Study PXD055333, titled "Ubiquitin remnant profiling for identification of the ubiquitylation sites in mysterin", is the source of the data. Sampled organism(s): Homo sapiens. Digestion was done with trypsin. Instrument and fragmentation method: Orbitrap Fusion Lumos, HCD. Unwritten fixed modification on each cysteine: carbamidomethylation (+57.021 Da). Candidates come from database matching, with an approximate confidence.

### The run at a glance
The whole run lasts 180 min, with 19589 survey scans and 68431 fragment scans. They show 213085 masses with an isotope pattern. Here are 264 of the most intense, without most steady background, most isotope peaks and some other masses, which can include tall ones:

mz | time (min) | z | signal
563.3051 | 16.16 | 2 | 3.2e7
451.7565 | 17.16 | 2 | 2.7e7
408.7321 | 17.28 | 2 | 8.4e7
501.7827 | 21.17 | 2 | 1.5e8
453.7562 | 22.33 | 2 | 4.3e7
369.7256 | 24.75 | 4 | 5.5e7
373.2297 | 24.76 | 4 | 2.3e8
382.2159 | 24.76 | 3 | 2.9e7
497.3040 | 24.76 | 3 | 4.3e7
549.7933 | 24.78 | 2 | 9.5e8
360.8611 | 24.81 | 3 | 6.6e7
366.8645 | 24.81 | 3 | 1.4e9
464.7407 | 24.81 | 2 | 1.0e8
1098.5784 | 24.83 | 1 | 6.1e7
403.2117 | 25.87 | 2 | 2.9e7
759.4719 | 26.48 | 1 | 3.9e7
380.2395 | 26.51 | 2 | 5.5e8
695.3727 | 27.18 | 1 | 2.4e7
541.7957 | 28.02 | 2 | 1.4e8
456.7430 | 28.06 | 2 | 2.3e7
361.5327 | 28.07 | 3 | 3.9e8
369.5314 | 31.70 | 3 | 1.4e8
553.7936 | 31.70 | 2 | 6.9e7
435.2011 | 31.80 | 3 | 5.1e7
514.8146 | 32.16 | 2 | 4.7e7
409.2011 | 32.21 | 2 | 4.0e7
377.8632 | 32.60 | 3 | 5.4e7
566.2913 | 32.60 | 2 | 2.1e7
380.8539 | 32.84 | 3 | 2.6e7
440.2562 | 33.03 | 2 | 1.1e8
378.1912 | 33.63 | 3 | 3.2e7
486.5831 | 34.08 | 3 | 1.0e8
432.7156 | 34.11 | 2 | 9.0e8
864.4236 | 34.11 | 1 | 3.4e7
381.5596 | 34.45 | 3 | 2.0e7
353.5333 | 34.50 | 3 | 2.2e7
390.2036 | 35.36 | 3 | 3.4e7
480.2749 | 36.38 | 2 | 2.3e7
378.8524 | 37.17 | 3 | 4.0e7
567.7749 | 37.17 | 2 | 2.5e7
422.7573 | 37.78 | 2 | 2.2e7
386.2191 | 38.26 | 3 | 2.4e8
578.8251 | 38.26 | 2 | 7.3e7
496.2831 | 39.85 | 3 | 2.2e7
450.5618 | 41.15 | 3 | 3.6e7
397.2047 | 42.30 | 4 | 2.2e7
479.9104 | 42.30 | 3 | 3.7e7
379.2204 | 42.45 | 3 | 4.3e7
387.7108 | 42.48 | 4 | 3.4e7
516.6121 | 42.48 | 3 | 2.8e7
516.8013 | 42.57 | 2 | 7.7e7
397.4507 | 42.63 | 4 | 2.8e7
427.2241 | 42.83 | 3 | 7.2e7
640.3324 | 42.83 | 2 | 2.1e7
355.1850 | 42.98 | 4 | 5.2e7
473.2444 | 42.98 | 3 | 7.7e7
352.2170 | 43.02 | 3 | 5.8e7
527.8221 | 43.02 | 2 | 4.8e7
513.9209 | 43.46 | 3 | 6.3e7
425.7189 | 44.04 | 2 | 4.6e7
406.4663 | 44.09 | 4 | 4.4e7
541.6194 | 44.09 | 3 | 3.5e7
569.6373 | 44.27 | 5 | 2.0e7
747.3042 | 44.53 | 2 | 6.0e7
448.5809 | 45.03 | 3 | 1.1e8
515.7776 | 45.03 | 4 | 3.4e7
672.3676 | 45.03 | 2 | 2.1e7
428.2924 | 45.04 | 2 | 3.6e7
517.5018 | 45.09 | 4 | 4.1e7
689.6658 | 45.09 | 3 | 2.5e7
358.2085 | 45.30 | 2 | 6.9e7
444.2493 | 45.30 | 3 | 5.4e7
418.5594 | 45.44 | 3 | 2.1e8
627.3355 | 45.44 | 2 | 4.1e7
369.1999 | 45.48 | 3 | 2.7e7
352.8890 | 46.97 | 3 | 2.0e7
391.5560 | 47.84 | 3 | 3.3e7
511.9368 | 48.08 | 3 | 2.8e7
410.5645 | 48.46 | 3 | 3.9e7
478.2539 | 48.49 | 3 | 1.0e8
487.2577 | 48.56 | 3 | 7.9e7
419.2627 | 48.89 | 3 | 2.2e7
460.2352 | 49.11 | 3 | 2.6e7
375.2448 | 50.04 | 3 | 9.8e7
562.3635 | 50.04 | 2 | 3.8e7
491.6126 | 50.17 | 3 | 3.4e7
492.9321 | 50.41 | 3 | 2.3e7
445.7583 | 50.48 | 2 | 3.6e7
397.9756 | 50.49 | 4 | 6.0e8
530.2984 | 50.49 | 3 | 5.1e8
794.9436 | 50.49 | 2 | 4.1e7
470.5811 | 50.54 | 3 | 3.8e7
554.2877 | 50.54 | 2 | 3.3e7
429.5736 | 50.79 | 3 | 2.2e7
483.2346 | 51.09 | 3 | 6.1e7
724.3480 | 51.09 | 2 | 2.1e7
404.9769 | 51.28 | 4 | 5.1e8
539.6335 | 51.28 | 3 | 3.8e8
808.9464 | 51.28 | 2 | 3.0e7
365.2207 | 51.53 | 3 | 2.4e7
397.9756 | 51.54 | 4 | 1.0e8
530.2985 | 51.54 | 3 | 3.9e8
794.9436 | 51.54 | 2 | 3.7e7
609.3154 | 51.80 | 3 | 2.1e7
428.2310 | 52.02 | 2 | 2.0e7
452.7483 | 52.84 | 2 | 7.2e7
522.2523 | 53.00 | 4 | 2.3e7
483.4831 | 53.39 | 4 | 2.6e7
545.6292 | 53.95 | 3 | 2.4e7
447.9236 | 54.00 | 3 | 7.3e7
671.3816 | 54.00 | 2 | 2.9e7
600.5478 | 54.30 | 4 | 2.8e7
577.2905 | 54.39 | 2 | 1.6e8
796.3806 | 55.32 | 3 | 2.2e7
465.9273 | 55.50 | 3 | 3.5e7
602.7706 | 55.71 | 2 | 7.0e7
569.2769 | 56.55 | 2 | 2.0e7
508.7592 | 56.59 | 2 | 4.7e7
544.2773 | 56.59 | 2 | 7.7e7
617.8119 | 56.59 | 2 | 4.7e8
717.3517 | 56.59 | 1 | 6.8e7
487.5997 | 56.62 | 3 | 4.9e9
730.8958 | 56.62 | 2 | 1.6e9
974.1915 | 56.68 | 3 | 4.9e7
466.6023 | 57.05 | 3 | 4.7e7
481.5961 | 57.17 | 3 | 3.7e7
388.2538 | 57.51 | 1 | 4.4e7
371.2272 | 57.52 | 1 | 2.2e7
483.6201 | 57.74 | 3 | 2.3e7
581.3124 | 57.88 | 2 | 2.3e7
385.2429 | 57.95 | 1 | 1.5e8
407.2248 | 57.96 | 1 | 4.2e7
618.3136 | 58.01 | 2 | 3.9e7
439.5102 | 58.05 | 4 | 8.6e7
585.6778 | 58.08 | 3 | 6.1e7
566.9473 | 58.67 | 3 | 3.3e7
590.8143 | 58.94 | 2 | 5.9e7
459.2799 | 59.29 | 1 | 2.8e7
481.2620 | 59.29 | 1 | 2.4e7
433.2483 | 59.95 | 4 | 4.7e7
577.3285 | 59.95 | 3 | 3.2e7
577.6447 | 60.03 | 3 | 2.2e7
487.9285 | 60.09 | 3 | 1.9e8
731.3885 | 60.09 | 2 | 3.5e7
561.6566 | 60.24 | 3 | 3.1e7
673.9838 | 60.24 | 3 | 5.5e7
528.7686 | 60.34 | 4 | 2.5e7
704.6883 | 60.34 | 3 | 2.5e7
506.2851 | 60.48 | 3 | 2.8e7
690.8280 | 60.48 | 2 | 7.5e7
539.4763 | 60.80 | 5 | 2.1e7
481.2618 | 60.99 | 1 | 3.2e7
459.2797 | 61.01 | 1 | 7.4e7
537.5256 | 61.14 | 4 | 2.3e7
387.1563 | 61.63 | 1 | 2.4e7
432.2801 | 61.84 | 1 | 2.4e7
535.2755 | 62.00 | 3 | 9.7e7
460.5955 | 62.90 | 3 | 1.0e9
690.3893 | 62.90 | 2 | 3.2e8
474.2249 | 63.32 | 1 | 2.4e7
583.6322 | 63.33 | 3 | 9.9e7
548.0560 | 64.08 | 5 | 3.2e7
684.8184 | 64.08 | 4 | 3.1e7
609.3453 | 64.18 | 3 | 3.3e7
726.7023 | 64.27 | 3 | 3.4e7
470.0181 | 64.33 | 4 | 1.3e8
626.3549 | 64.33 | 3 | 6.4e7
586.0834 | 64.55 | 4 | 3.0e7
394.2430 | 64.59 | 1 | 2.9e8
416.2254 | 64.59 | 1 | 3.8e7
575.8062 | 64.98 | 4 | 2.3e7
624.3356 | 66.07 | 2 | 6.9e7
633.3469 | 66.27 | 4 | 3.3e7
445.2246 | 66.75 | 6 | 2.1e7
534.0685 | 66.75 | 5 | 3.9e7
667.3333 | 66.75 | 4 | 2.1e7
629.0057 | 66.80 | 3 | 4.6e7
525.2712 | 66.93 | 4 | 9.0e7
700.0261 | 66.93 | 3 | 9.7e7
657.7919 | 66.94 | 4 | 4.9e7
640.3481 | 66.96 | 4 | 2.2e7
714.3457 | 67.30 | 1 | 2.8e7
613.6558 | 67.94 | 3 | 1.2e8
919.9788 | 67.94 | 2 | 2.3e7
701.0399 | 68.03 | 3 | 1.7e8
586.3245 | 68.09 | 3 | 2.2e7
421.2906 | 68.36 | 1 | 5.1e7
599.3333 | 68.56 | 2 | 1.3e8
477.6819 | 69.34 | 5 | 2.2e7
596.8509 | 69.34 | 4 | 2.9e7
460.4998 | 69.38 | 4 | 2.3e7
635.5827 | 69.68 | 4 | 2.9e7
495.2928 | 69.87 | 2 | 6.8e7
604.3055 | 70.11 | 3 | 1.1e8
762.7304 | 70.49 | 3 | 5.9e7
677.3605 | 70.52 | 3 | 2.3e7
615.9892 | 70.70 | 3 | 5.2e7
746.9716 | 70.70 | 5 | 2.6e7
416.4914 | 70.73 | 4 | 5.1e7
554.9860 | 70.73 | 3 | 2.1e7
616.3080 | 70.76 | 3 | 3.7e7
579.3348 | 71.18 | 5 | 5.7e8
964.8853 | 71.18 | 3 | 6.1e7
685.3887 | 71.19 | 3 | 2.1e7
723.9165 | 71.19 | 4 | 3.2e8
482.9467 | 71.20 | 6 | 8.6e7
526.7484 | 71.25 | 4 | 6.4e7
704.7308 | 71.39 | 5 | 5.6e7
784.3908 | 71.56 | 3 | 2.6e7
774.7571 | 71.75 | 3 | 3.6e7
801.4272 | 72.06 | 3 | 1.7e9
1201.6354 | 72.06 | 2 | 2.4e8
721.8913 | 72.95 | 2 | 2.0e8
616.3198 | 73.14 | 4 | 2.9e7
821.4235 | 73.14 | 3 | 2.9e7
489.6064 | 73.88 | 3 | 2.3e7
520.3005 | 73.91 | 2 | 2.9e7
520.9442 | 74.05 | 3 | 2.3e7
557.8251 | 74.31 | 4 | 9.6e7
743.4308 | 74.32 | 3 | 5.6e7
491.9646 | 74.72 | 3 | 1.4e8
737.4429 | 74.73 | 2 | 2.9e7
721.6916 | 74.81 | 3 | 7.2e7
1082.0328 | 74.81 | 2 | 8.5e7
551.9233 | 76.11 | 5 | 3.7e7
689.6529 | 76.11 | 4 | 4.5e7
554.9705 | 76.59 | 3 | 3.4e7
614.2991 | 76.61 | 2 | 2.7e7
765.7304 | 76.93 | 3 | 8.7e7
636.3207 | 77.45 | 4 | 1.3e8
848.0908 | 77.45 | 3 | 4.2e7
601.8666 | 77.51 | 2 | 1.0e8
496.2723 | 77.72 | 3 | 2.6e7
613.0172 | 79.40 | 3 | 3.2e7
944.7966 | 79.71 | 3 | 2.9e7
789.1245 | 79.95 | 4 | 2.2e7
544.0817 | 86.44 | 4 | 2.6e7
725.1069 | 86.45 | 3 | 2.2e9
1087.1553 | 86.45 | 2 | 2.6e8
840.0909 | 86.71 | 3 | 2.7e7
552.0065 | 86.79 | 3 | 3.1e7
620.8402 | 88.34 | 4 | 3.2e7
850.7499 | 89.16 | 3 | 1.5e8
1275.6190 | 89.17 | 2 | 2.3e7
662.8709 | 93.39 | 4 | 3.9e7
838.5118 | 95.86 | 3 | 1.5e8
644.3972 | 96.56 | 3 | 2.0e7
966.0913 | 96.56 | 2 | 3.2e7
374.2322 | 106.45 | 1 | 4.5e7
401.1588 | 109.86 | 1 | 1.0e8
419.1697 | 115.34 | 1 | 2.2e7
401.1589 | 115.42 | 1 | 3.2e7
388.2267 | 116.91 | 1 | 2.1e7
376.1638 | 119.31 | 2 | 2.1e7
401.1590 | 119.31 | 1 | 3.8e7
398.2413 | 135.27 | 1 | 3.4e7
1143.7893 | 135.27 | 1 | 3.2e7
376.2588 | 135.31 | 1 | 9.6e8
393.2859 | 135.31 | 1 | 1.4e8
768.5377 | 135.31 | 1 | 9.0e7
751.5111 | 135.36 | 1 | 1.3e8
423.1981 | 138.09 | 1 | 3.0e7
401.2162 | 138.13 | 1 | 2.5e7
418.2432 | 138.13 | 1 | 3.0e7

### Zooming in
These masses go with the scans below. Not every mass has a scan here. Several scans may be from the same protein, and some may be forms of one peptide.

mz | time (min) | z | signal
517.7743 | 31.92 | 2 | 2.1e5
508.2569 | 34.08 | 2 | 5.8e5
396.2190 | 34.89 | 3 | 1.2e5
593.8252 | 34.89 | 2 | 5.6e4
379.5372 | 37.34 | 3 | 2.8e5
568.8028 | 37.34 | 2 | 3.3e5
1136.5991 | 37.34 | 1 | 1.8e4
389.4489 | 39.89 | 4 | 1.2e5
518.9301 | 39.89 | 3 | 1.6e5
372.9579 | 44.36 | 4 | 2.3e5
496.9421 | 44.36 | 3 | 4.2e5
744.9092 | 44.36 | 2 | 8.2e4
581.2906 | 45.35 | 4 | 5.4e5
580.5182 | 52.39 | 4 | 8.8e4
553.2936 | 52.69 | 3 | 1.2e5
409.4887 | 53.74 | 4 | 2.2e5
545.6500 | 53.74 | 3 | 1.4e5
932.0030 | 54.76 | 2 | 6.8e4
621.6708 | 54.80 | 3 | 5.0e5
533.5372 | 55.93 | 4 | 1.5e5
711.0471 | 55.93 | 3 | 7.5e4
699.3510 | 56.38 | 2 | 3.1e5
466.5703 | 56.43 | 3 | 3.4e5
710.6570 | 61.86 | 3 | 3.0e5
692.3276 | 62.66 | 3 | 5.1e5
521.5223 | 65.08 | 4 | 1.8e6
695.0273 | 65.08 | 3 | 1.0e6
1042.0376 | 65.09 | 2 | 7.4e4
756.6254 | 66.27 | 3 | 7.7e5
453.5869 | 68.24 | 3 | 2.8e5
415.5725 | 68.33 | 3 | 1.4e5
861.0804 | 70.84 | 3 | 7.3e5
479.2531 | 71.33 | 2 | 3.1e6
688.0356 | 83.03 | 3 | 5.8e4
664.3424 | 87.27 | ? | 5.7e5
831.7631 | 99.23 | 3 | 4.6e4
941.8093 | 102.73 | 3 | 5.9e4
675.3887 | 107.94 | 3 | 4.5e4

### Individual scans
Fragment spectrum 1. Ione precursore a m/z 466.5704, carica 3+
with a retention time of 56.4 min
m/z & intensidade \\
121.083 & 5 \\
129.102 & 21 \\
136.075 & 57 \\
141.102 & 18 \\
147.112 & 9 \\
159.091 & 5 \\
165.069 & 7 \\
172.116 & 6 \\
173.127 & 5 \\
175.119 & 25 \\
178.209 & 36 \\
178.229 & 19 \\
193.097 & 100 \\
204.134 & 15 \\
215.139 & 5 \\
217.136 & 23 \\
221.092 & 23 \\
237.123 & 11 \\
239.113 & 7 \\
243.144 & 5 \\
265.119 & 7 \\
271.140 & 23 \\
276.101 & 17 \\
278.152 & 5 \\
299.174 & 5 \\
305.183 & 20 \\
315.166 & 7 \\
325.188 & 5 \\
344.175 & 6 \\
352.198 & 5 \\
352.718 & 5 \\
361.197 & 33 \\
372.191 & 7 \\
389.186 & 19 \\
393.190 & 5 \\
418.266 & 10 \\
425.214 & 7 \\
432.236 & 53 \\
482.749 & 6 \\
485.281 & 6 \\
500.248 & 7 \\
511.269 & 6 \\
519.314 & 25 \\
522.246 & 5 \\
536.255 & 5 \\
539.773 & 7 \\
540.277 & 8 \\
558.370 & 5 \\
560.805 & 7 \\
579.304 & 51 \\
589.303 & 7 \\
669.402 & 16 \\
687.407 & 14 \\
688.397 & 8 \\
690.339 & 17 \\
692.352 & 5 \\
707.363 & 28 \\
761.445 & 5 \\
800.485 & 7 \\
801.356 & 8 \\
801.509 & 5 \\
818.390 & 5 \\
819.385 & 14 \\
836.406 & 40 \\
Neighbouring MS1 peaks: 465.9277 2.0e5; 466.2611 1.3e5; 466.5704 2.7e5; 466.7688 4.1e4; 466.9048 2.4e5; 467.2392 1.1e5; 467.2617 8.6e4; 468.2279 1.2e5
Assignments:
y1	175.119
y2	361.197
y3	432.236
y4	579.304
y5	707.363
y6	836.406
y7(2+)	539.773
y8(2+)	589.303
b2	221.092
b6	819.385
y2-NH3	344.175
y5-NH3	690.339
y6-H2O	818.390
a2	193.097
internal-K[GG]EQ	500.248
immonium Y	136.075
immonium W	159.091
y7(2+) iso1	540.277
Putative peptide: GYVK[GG]EQFAWR
How sure: very high, 99%

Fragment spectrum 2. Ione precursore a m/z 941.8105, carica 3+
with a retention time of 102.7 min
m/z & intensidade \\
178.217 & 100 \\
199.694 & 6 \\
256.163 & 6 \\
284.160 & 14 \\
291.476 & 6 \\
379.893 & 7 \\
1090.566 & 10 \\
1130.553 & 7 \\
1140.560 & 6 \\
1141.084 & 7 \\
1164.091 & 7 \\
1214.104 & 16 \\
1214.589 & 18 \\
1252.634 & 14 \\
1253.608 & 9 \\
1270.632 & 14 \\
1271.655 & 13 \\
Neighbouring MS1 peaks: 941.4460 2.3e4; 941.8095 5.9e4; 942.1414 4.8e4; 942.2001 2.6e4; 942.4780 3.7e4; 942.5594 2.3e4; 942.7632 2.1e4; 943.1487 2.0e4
Assignments:
y8	1090.566
y18(2+)	1140.560
y19(2+)	1214.104
y20(2+)	1270.632
b3	284.160
a3	256.163
Putative peptide: [Acetyl]-AGILFEDIFDVKDIDPEGKK[GG]FDR
How sure: very low, 30%
Other candidates: [Acetyl]-AGILFEDIFDVKDIDPEGK[GG]KFDR [very low, 30%]; anything else [low, 40%]
Same sequence; the site is what is uncertain.

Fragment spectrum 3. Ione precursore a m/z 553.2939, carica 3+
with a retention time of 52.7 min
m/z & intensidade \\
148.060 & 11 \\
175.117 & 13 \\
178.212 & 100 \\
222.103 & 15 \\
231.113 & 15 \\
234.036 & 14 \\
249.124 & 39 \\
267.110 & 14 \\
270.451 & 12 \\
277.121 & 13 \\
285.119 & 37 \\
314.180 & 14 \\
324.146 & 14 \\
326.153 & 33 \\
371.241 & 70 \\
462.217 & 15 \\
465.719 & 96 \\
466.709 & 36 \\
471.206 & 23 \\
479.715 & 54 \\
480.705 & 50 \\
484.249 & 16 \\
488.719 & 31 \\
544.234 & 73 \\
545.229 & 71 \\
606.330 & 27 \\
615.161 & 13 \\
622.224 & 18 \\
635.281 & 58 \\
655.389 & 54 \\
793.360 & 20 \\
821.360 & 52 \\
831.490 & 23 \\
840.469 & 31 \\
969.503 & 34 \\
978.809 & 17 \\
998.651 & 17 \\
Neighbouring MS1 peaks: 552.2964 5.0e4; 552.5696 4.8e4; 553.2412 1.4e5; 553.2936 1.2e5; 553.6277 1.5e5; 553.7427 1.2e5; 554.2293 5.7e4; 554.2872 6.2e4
Assignments:
y1	175.117
y3	371.241
y6	655.389
y8	840.469
y9	969.503
y10(2+)	606.330
b2	277.121
a2	249.124
Putative peptide: EFVAK[GG]EGQGNLPVR
How sure: very high, 99%

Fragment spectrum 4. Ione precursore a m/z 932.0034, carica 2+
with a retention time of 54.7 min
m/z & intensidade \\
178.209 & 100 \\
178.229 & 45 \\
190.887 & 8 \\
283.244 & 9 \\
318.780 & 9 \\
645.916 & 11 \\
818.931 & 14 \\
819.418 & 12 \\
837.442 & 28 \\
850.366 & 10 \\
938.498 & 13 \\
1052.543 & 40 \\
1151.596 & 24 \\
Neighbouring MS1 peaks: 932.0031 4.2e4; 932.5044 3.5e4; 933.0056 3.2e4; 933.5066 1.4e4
Assignments:
y7	837.442
y8	938.498
y9	1052.543
y10	1151.596
y13(2+)	818.931
Putative peptide: ILNEK[GG]VNTPTTTVYR
How sure: high, 90%

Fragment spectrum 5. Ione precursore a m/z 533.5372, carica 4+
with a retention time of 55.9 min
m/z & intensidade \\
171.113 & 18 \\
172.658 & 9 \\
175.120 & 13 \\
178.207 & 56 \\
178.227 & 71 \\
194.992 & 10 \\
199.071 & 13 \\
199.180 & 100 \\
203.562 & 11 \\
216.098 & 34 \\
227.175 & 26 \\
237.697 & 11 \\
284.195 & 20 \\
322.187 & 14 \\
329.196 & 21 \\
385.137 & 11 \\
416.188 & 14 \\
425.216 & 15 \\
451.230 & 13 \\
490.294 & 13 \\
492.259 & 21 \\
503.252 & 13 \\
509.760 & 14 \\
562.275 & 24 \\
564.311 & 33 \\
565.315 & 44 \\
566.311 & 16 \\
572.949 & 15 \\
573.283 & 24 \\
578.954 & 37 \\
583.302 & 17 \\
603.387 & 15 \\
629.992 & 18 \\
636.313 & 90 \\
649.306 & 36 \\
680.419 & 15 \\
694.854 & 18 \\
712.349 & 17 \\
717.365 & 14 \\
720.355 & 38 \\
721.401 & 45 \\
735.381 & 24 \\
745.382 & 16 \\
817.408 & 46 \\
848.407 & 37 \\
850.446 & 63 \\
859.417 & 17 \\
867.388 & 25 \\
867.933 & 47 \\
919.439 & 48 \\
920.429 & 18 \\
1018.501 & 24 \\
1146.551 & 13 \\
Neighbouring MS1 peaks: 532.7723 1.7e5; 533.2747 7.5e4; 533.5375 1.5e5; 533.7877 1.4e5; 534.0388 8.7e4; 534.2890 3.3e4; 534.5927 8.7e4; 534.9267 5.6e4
Assignments:
y1	175.120
y3	425.216
y4	562.275
y5	649.306
y6	720.355
y7	848.407
y8	919.439
y9	1018.501
y9(2+)	509.760
y10	1146.551
y11(2+)	694.854
y12(2+)	745.382
y14(2+)	817.408
y15(2+)	867.933
y15(3+)	578.954
b2	227.175
b3	284.195
y7-NH3(2+)	416.188
y15-NH3(2+)	859.417
a2	199.180
internal-LG	171.113
Putative peptide: LLGLTGSTK[GG]QVAQASHSYR
How sure: very high, 99%

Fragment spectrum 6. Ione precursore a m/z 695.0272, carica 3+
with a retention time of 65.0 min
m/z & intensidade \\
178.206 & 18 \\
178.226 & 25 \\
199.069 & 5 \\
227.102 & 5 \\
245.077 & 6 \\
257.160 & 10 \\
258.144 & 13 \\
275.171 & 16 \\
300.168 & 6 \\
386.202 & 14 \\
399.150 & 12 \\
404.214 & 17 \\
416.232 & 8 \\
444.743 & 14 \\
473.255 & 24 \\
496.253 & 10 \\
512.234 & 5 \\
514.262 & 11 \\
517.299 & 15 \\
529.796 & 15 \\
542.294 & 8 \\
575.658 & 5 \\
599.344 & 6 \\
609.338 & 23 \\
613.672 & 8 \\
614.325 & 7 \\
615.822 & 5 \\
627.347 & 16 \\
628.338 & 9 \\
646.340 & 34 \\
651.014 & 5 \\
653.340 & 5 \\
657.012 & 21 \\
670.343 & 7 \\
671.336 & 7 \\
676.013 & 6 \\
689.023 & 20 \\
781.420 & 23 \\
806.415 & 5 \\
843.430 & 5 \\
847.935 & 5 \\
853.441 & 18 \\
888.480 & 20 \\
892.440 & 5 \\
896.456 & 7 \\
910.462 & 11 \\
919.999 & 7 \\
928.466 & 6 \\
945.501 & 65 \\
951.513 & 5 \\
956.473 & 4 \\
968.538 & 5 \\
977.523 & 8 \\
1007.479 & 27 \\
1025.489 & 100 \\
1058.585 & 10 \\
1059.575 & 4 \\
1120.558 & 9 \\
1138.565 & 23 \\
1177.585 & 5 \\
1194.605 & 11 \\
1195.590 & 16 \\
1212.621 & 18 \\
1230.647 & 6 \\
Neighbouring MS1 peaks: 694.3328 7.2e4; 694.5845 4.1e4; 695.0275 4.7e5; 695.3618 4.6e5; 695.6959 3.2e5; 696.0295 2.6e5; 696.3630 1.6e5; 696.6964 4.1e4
Assignments:
y2	275.171
y3	404.214
y4	517.299
y5	646.340
y6	888.480
y6(2+)	444.743
y7	945.501
y7(2+)	473.255
y8	1058.585
y8(2+)	529.796
y10(2+)	615.822
y15(2+)	919.999
y15(3+)	613.672
y16(2+)	977.523
b2	245.077
b4	514.262
b5	627.347
b7	853.441
b8	910.462
b9	1025.489
b10	1138.565
b11	1195.590
y2-H2O	257.160
y2-NH3	258.144
y3-H2O	386.202
y7-NH3	928.466
y10-H2O	1212.621
y11-H2O(2+)	671.336
b4-H2O	496.253
b5-H2O	609.338
b9-H2O	1007.479
b10-H2O	1120.558
b11-H2O	1177.585
parent-H2O(3+)	689.023
internal-PE	227.102
internal-GK[GG]	300.168
internal-PEGD	399.150
internal-PEGDL	512.234
internal-LGK[GG]E	542.294
Putative peptide: EDLRLPEGDLGK[GG]EIEQK
How sure: very high, 99%

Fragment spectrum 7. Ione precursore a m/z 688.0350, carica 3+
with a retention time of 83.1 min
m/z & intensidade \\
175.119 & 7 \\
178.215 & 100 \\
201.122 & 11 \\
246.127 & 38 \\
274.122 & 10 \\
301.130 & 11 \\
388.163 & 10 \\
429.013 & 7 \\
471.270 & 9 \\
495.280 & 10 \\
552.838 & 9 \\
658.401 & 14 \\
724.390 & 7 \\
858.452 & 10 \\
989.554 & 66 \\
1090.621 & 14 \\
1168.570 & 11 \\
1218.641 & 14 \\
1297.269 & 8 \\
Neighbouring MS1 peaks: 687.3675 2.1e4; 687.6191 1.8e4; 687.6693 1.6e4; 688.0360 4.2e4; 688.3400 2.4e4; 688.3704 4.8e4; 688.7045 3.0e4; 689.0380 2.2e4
Assignments:
y1	175.119
y5	658.401
y8	989.554
y8(2+)	495.280
b2	274.122
b3	388.163
a2	246.127
Putative peptide: CINITK[GG]QTPSFWILAR
How sure: high, 90%

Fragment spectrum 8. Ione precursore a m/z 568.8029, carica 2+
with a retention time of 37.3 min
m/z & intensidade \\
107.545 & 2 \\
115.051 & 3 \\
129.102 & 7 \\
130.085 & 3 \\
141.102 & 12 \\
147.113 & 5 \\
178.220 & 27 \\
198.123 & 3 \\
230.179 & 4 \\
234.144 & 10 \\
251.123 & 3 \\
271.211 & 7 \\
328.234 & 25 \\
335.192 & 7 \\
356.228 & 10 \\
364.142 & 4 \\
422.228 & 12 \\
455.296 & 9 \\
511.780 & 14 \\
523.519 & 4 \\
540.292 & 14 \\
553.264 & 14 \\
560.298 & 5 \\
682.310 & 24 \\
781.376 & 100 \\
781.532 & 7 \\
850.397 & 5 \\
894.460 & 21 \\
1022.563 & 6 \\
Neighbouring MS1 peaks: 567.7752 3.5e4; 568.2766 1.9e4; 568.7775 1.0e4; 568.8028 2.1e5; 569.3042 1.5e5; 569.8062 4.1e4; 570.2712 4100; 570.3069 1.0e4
Assignments:
y1	147.113
y2	234.144
y3	335.192
y4	422.228
y5	553.264
y6	682.310
y7	781.376
y8	894.460
b2	356.228
b3	455.296
y1-H2O	129.102
y1-NH3	130.085
a2	328.234
parent-NH3(2+)	560.298
Putative peptide: K[GG]IVEMSTSK
How sure: very high, 99%

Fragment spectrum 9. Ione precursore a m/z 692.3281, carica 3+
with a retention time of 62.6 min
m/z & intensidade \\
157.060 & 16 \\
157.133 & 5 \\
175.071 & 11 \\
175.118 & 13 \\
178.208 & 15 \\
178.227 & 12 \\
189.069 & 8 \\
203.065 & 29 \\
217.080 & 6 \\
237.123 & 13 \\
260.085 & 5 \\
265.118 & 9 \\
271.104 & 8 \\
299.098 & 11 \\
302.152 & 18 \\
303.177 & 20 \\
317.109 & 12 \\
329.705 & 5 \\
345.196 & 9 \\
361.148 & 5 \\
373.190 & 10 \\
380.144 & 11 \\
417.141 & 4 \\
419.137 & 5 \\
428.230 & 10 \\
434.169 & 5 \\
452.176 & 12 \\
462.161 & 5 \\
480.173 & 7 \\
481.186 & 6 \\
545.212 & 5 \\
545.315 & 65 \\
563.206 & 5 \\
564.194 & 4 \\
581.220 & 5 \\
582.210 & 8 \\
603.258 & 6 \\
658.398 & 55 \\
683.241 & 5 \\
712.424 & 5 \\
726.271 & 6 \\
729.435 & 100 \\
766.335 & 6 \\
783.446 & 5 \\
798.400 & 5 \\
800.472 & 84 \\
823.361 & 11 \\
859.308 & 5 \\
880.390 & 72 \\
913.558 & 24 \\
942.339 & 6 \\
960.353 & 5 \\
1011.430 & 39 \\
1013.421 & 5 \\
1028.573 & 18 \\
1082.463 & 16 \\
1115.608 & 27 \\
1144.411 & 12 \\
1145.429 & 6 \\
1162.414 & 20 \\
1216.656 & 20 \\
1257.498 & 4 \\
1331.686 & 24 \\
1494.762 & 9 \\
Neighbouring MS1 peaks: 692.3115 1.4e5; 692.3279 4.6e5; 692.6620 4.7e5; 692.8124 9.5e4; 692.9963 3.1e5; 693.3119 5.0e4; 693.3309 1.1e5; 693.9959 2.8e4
Assignments:
y1	175.118
y2	303.177
y3	545.315
y4	658.398
y4(2+)	329.705
y5	729.435
y6	800.472
y7	913.558
y8	1028.573
y9	1115.608
y10	1216.656
y11	1331.686
y12	1494.762
y13(2+)	798.400
b2	203.065
b3	260.085
b4	317.109
b5	480.173
b6	581.220
b8	859.308
b9	960.353
b11	1162.414
y6-NH3	783.446
b4-H2O	299.098
b5-H2O	462.161
b6-H2O	563.206
b7-H2O	726.271
b9-H2O	942.339
b11-H2O	1144.411
b12-H2O	1257.498
a2	175.071
a5	452.176
internal-DT	217.080
internal-YT-CO	237.123
internal-YT	265.118
internal-TYD	380.144
internal-DTSD	419.137
Putative peptide: SDGGYTYDTSDLAAIK[GG]QR
How sure: very high, 99%

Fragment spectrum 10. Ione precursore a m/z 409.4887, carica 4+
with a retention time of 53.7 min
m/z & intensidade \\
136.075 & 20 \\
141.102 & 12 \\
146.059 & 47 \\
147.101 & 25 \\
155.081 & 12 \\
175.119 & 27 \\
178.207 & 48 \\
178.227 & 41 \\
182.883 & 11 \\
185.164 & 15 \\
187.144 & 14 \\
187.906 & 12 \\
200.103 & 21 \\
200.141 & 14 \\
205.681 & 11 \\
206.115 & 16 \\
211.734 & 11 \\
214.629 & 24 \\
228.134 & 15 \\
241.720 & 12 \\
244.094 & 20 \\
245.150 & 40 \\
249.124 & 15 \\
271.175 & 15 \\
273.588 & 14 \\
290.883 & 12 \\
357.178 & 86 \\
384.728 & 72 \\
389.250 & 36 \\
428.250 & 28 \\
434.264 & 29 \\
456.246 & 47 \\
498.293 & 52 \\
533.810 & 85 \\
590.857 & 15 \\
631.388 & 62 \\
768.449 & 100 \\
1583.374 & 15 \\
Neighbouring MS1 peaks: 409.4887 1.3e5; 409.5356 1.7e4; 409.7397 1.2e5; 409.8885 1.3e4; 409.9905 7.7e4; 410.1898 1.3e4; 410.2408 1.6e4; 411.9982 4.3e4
Assignments:
y1	175.119
y3	389.250
y4	631.388
y5	768.449
y5(2+)	384.728
y6(2+)	434.264
y8(2+)	498.293
y9(2+)	533.810
b3	357.178
b4	456.246
y2-NH3	271.175
a4	428.250
internal-AGA	200.103
internal-QV-CO	200.141
internal-QV	228.134
internal-DQ	244.094
Putative peptide: LDQVIAGAVHK[GG]TIR
How sure: very high, 99%

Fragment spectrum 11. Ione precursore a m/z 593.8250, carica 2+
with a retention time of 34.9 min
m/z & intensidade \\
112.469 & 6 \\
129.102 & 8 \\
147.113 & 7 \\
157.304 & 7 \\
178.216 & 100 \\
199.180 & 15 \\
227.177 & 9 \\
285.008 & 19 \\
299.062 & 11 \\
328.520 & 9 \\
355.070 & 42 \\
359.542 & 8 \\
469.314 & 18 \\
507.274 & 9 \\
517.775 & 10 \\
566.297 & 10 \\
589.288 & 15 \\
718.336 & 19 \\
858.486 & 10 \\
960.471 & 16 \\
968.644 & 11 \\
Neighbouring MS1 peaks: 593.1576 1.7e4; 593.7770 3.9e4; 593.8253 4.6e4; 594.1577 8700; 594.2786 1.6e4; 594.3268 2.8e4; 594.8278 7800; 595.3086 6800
Assignments:
y1	147.113
y6	589.288
y7	718.336
y8	960.471
b2	227.177
b3	469.314
y1-H2O	129.102
a2	199.180
Putative peptide: LLK[GG]EAGEANK
How sure: high, 90%

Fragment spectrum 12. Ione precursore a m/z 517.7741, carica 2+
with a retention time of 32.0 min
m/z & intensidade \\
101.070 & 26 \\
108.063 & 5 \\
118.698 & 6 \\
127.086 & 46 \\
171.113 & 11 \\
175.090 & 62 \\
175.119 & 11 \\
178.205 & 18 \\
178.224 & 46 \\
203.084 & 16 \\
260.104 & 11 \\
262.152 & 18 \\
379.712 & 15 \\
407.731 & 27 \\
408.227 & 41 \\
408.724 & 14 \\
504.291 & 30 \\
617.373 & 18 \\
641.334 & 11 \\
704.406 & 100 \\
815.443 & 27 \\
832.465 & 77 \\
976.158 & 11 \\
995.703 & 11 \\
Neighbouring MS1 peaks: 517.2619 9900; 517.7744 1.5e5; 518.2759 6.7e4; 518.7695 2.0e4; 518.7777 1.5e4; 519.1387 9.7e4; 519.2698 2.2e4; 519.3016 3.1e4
Assignments:
y1	175.119
y2	262.152
y3	504.291
y4	617.373
y5	704.406
y6	832.465
b2	203.084
y6-NH3	815.443
y6-H2O(2+)	407.731
y6-NH3(2+)	408.227
a2	175.090
immonium Q	101.070
Putative peptide: AMQSLK[GG]SR
How sure: very high, 99%

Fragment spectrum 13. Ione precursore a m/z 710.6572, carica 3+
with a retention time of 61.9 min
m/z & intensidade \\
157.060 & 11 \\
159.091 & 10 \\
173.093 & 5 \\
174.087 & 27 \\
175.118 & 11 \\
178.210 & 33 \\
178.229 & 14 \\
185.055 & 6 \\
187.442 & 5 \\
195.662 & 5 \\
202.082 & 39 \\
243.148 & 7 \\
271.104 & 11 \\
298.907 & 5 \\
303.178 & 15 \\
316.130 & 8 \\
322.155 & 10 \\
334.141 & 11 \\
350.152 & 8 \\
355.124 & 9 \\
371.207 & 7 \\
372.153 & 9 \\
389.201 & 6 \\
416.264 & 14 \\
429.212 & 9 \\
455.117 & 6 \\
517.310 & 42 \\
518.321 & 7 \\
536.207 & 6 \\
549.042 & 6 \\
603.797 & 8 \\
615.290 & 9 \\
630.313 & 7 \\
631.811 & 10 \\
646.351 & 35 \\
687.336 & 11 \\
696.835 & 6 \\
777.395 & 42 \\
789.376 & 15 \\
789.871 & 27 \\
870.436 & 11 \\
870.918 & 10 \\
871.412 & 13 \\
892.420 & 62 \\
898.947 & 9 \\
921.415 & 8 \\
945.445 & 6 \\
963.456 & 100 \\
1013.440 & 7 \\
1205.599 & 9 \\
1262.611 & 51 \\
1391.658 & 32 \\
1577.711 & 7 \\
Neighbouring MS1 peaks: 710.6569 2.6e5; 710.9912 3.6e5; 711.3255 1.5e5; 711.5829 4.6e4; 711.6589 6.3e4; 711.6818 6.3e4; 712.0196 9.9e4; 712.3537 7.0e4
Assignments:
y1	175.118
y2	303.178
y3	416.264
y4	517.310
y5	646.351
y6	777.395
y6(2+)	389.201
y7	892.420
y8	963.456
y9	1205.599
y10	1262.611
y10(2+)	631.811
y11	1391.658
y12	1577.711
y12(2+)	789.376
y13(2+)	870.918
y14(2+)	921.415
b2	202.082
y8-H2O	945.445
y11-H2O(2+)	687.336
b2-NH3	185.055
b3-H2O	271.104
b4-H2O	372.153
b5-NH3	536.207
a2	174.087
internal-WE	316.130
internal-YW-CO	322.155
internal-YW	350.152
internal-EGK[GG]	429.212
internal-WEGK[GG]	615.290
immonium W	159.091
y12(2+) iso1	789.871
Putative peptide: NSSTYWEGK[GG]ADMETLQR
How sure: very high, 99%

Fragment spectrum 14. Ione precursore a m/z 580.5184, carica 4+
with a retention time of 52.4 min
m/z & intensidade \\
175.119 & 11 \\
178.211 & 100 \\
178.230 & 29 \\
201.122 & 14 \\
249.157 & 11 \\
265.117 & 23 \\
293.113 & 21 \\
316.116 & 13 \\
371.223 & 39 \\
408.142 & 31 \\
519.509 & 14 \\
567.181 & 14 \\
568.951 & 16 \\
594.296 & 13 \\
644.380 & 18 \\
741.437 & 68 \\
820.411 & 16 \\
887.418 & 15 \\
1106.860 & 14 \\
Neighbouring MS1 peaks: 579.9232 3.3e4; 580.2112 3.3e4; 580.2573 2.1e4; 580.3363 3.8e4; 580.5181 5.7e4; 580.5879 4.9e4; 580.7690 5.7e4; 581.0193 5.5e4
Assignments:
y1	175.119
y4	644.380
y5	741.437
y5(2+)	371.223
b2	293.113
b3	408.142
a2	265.117
Putative peptide: YEDICPSTHNM[Oxidation]DVPNIK[GG]R
How sure: high, 90%

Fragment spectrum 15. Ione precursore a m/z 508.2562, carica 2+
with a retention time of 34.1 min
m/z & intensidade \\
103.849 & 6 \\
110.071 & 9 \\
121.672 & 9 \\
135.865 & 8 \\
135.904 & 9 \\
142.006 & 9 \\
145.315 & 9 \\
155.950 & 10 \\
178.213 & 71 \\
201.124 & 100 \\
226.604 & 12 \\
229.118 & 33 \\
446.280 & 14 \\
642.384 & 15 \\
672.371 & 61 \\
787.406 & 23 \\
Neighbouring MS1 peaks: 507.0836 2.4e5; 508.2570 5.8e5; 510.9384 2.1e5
Assignments:
y3	446.280
y5	672.371
y6	787.406
b2	229.118
a2	201.124
Putative peptide: DIDPEGK[GG]K
How sure: moderate, 75%
Other candidates: DIDPEGKK[GG] [very low, 15%]
Same sequence; the site is what is uncertain.

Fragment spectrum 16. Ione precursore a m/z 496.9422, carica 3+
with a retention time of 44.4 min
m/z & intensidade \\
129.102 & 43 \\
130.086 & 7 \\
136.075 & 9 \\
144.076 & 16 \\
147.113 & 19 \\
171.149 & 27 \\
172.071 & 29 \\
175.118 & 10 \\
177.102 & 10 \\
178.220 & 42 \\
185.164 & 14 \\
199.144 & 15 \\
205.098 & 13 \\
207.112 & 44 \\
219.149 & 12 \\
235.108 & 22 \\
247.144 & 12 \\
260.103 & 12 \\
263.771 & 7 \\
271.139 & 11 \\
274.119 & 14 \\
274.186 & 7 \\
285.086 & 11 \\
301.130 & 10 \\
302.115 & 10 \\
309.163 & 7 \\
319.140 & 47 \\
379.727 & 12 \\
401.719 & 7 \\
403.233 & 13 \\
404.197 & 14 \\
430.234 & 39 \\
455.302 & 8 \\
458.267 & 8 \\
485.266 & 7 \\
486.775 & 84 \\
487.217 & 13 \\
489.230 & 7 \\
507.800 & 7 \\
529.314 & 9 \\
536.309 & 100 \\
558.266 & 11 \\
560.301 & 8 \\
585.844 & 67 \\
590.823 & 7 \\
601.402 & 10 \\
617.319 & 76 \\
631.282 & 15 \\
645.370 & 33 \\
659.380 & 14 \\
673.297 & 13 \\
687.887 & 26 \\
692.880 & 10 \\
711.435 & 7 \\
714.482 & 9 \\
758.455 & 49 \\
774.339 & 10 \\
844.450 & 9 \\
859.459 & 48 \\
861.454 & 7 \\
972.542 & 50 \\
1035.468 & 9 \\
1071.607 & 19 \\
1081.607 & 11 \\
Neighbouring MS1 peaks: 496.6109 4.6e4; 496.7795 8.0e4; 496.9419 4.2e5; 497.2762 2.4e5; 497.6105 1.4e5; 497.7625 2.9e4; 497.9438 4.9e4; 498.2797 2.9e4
Assignments:
y1	147.113
y3	404.197
y4	560.301
y5	617.319
y5(2+)	309.163
y6	859.459
y6(2+)	430.234
y7	972.542
y7(2+)	486.775
y8	1071.607
y8(2+)	536.309
y9(2+)	585.844
y10(2+)	659.380
y11(2+)	687.887
b2	172.071
b3	319.140
y1-H2O	129.102
y1-NH3	130.086
b3-H2O	301.130
b3-NH3	302.115
a2	144.076
internal-VV-CO	171.149
internal-GF-CO	177.102
internal-VV	199.144
internal-GF	205.098
internal-FV-CO	219.149
internal-FV	247.144
internal-GFVV	403.233
Putative peptide: NGFVVLK[GG]GRPCK
How sure: very high, 99%

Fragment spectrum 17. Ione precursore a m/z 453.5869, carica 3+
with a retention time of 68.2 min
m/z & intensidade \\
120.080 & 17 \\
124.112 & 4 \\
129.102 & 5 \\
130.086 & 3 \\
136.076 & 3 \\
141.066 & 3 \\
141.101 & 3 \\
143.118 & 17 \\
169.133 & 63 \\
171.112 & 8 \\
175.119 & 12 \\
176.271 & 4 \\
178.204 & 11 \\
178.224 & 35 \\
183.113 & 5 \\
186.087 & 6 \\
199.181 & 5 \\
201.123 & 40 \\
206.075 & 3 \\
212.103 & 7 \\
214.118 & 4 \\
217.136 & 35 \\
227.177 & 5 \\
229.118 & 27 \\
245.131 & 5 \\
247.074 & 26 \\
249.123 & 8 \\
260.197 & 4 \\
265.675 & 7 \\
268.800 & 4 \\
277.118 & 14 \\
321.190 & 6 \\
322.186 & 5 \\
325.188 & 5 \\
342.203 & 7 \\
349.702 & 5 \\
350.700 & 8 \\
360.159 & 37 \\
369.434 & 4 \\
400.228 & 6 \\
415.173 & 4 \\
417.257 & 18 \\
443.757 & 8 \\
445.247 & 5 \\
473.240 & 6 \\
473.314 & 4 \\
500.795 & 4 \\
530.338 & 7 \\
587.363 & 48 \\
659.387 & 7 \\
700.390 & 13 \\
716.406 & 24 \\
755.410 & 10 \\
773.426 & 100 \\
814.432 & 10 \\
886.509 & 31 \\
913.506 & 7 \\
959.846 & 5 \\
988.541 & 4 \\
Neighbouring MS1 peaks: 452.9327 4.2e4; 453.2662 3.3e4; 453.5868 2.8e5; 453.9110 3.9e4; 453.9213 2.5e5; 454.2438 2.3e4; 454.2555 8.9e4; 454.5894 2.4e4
Assignments:
y1	175.119
y2	417.257
y3	530.338
y3(2+)	265.675
y4	587.363
y5	716.406
y6	773.426
y7	886.509
y7(2+)	443.757
b2	245.131
b3	360.159
b4	473.240
y2-NH3	400.228
y5-H2O(2+)	349.702
y6-H2O	755.410
a2	217.136
a4	445.247
internal-LG-CO	143.118
internal-LG	171.112
internal-LL-CO	199.181
internal-DL-CO	201.123
internal-LL	227.177
internal-DL	229.118
internal-MD	247.074
internal-DLL	342.203
Putative peptide: LMDLLGEGLK[GG]R
How sure: very high, 99%

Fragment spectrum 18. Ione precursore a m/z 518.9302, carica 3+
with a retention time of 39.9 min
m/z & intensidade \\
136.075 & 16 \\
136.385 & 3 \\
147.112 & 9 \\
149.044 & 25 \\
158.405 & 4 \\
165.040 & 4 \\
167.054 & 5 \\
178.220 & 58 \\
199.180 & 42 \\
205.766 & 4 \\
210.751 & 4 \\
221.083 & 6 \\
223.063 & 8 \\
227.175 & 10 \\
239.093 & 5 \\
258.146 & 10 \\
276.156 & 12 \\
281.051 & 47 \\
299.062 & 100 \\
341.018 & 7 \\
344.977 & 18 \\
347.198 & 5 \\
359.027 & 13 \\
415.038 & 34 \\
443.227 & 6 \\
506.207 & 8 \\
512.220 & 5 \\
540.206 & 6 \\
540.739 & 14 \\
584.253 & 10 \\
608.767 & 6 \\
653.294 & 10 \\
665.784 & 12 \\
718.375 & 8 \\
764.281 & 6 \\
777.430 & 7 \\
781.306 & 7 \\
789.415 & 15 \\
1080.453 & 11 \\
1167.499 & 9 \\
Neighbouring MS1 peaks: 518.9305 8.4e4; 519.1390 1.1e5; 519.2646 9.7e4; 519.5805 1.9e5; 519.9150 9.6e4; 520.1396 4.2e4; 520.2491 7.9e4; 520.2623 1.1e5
Assignments:
y1	147.112
y2	276.156
y3	347.198
y5	718.375
y6	789.415
b5	540.206
b6	653.294
y2-H2O	258.146
Putative peptide: AEHDSILAEK[GG]AEK
How sure: high, 90%

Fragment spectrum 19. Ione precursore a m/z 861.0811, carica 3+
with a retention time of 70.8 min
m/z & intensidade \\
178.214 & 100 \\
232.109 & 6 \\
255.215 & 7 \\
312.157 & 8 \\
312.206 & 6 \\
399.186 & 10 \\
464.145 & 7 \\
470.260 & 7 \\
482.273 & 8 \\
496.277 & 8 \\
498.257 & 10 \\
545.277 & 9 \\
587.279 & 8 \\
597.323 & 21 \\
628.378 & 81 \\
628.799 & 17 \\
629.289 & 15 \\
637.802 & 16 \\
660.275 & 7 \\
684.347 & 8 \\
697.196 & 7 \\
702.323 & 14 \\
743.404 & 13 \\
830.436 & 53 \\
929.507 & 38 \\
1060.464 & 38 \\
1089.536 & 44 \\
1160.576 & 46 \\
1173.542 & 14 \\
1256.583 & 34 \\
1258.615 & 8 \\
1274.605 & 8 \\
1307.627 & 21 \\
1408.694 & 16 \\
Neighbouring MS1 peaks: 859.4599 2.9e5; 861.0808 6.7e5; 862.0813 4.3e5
Assignments:
y5	628.378
y6	743.404
y7	830.436
y8	929.507
y9	1089.536
y9(2+)	545.277
y10	1160.576
y11	1307.627
y12	1408.694
b4	399.186
b5	498.257
b6	597.323
b7	684.347
b10	1060.464
b11	1173.542
b12	1274.605
b12-H2O	1256.583
a5	470.260
internal-STCD	464.145
internal-PK[GG]AA	482.273
internal-PAEVV	496.277
Putative peptide: TPAEVVSTCDITFACVSDPK[GG]AAK
How sure: very high, 98%

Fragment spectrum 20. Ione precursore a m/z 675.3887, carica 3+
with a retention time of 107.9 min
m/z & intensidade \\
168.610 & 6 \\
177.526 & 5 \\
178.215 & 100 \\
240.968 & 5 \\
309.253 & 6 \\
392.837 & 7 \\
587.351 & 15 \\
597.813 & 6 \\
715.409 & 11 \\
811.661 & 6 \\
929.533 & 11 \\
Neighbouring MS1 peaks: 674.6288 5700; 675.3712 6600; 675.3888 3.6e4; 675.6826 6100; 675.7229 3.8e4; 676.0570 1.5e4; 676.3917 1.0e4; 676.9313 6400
Assignments:
y5	587.351
y6	715.409
y8	929.533
Putative peptide: GQNLLLTNLQTIQGILER
How sure: low, 60%
Other candidates: anything else [low, 40%]

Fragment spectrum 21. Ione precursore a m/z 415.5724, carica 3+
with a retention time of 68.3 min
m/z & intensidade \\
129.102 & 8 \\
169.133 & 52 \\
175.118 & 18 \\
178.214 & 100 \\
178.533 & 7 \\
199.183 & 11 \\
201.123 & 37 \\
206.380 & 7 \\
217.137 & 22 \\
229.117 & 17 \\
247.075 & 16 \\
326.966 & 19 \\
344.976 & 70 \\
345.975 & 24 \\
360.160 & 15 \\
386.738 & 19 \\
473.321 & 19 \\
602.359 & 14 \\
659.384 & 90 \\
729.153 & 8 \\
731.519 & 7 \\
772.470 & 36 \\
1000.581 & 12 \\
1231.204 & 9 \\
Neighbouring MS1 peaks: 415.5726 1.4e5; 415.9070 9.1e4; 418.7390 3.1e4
Compared with scan 17, this peptide measures about 114.04 Da lighter. The peaks in common include scan 17's b3 and y1. Shifted by that mass, divided by the ion's charge: that scan's y4 to 473.321, y5 to 602.359, y6 to 659.384, y7 to 772.470, y7(2+) to 386.738.
Assignments:
y1	175.118
y4	473.321
y5	602.359
y6	659.384
y7	772.470
y7(2+)	386.738
y9	1000.581
b3	360.160
a2	217.137
Putative peptide: LMDLLGEGLKR
How sure: very high, 99%

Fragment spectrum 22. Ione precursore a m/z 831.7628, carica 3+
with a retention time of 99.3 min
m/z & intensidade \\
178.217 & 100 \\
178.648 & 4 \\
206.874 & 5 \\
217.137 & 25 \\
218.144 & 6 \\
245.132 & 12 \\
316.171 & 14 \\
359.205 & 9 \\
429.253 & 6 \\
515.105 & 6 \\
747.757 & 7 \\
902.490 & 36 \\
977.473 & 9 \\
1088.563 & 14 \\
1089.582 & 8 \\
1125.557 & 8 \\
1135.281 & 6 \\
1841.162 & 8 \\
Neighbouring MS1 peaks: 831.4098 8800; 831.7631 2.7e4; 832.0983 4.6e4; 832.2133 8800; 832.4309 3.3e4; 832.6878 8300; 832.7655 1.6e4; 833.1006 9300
Assignments:
y3	359.205
y7	902.490
y8	1088.563
b2	245.132
b3	316.171
b4	429.253
a2	217.137
Putative peptide: MIAILTENYGGK[GG]WPFWLSPR
How sure: high, 90%

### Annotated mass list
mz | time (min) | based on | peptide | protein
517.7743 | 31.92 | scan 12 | AMQSLK[GG]SR | RPS10 (or a close relative)
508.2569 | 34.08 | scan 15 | DIDPEGK[GG]K (site uncertain) | POLR2H
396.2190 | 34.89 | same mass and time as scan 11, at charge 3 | LLK[GG]EAGEANK | TPR
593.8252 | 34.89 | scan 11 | LLK[GG]EAGEANK | TPR
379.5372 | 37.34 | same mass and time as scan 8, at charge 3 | K[GG]IVEMSTSK | EIF5A (or a close relative)
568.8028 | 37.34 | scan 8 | K[GG]IVEMSTSK | EIF5A (or a close relative)
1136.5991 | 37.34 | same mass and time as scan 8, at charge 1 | K[GG]IVEMSTSK | EIF5A (or a close relative)
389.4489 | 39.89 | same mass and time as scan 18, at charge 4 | AEHDSILAEK[GG]AEK | TARS1
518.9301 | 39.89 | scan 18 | AEHDSILAEK[GG]AEK | TARS1
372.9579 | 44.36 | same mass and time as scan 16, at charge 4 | NGFVVLK[GG]GRPCK | EIF5A (or a close relative)
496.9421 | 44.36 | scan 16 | NGFVVLK[GG]GRPCK | EIF5A (or a close relative)
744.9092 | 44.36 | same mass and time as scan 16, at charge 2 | NGFVVLK[GG]GRPCK | EIF5A (or a close relative)
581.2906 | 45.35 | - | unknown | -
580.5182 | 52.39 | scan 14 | YEDICPSTHNM[Oxidation]DVPNIK[GG]R | EIF5A (or a close relative)
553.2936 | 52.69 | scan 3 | EFVAK[GG]EGQGNLPVR | NAE1
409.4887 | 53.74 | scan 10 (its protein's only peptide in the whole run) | LDQVIAGAVHK[GG]TIR | MOAP1 (rests on one peptide)
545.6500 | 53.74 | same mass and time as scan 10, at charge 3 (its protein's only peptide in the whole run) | LDQVIAGAVHK[GG]TIR | MOAP1 (rests on one peptide)
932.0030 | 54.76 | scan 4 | ILNEK[GG]VNTPTTTVYR | TARS1
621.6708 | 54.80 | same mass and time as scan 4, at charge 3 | ILNEK[GG]VNTPTTTVYR | TARS1
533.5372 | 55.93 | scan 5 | LLGLTGSTK[GG]QVAQASHSYR | SCO2
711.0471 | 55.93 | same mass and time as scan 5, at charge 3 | LLGLTGSTK[GG]QVAQASHSYR | SCO2
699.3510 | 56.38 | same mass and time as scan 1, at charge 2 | GYVK[GG]EQFAWR | RPS10
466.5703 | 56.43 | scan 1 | GYVK[GG]EQFAWR | RPS10
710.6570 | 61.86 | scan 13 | NSSTYWEGK[GG]ADMETLQR | TARS1
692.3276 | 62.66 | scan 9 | SDGGYTYDTSDLAAIK[GG]QR | RARS1
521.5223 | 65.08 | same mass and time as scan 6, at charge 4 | EDLRLPEGDLGK[GG]EIEQK | EIF5A (or a close relative)
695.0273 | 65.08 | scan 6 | EDLRLPEGDLGK[GG]EIEQK | EIF5A (or a close relative)
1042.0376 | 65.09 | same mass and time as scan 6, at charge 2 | EDLRLPEGDLGK[GG]EIEQK | EIF5A (or a close relative)
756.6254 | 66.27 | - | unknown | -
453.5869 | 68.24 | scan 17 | LMDLLGEGLK[GG]R | RARS1
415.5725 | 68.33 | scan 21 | LMDLLGEGLKR | RARS1
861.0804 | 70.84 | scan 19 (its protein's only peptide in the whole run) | TPAEVVSTCDITFACVSDPK[GG]AAK | GLYR1 (rests on one peptide)
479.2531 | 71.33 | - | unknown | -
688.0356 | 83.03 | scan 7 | CINITK[GG]QTPSFWILAR | NAE1
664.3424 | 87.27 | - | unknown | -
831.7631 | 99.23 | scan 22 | MIAILTENYGGK[GG]WPFWLSPR | TARS1
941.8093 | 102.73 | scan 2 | [Acetyl]-AGILFEDIFDVKDIDPEGKK[GG]FDR (only a guess) | POLR2H, if the peptide is right
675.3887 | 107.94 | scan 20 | GQNLLLTNLQTIQGILER (uncertain) | TPR, if the peptide is right

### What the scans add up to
- Scans 1 and 12: 2 peptides of Small ribosomal subunit protein eS10 (RPS10, P46783). These scans cover residues 48-65 of its 165 residues. 1 of the peptides could also come from a close relative.
- Scans 3 and 7: 2 peptides of NEDD8-activating enzyme E1 regulatory subunit (NAE1, Q13564). These scans cover residues 294-309 and 313-326 of its 534 residues.
- Scans 4, 13, 18 and 22: 4 peptides of Threonine--tRNA ligase 1, cytoplasmic (TARS1, P26639). These scans cover residues 66-78, 239-253, 280-296 and 600-619 of its 723 residues.
- Scans 6, 8, 14 and 16: 4 peptides of Eukaryotic translation initiation factor 5A-1 (EIF5A, P63241). These scans cover residues 28-47, 69-86 and 110-126 of its 154 residues. Each could also come from a close relative.
- Scans 9, 17 and 21: 2 peptides of Arginine--tRNA ligase, cytoplasmic (RARS1, P54136). These scans cover residues 378-395 and 462-472 of its 660 residues.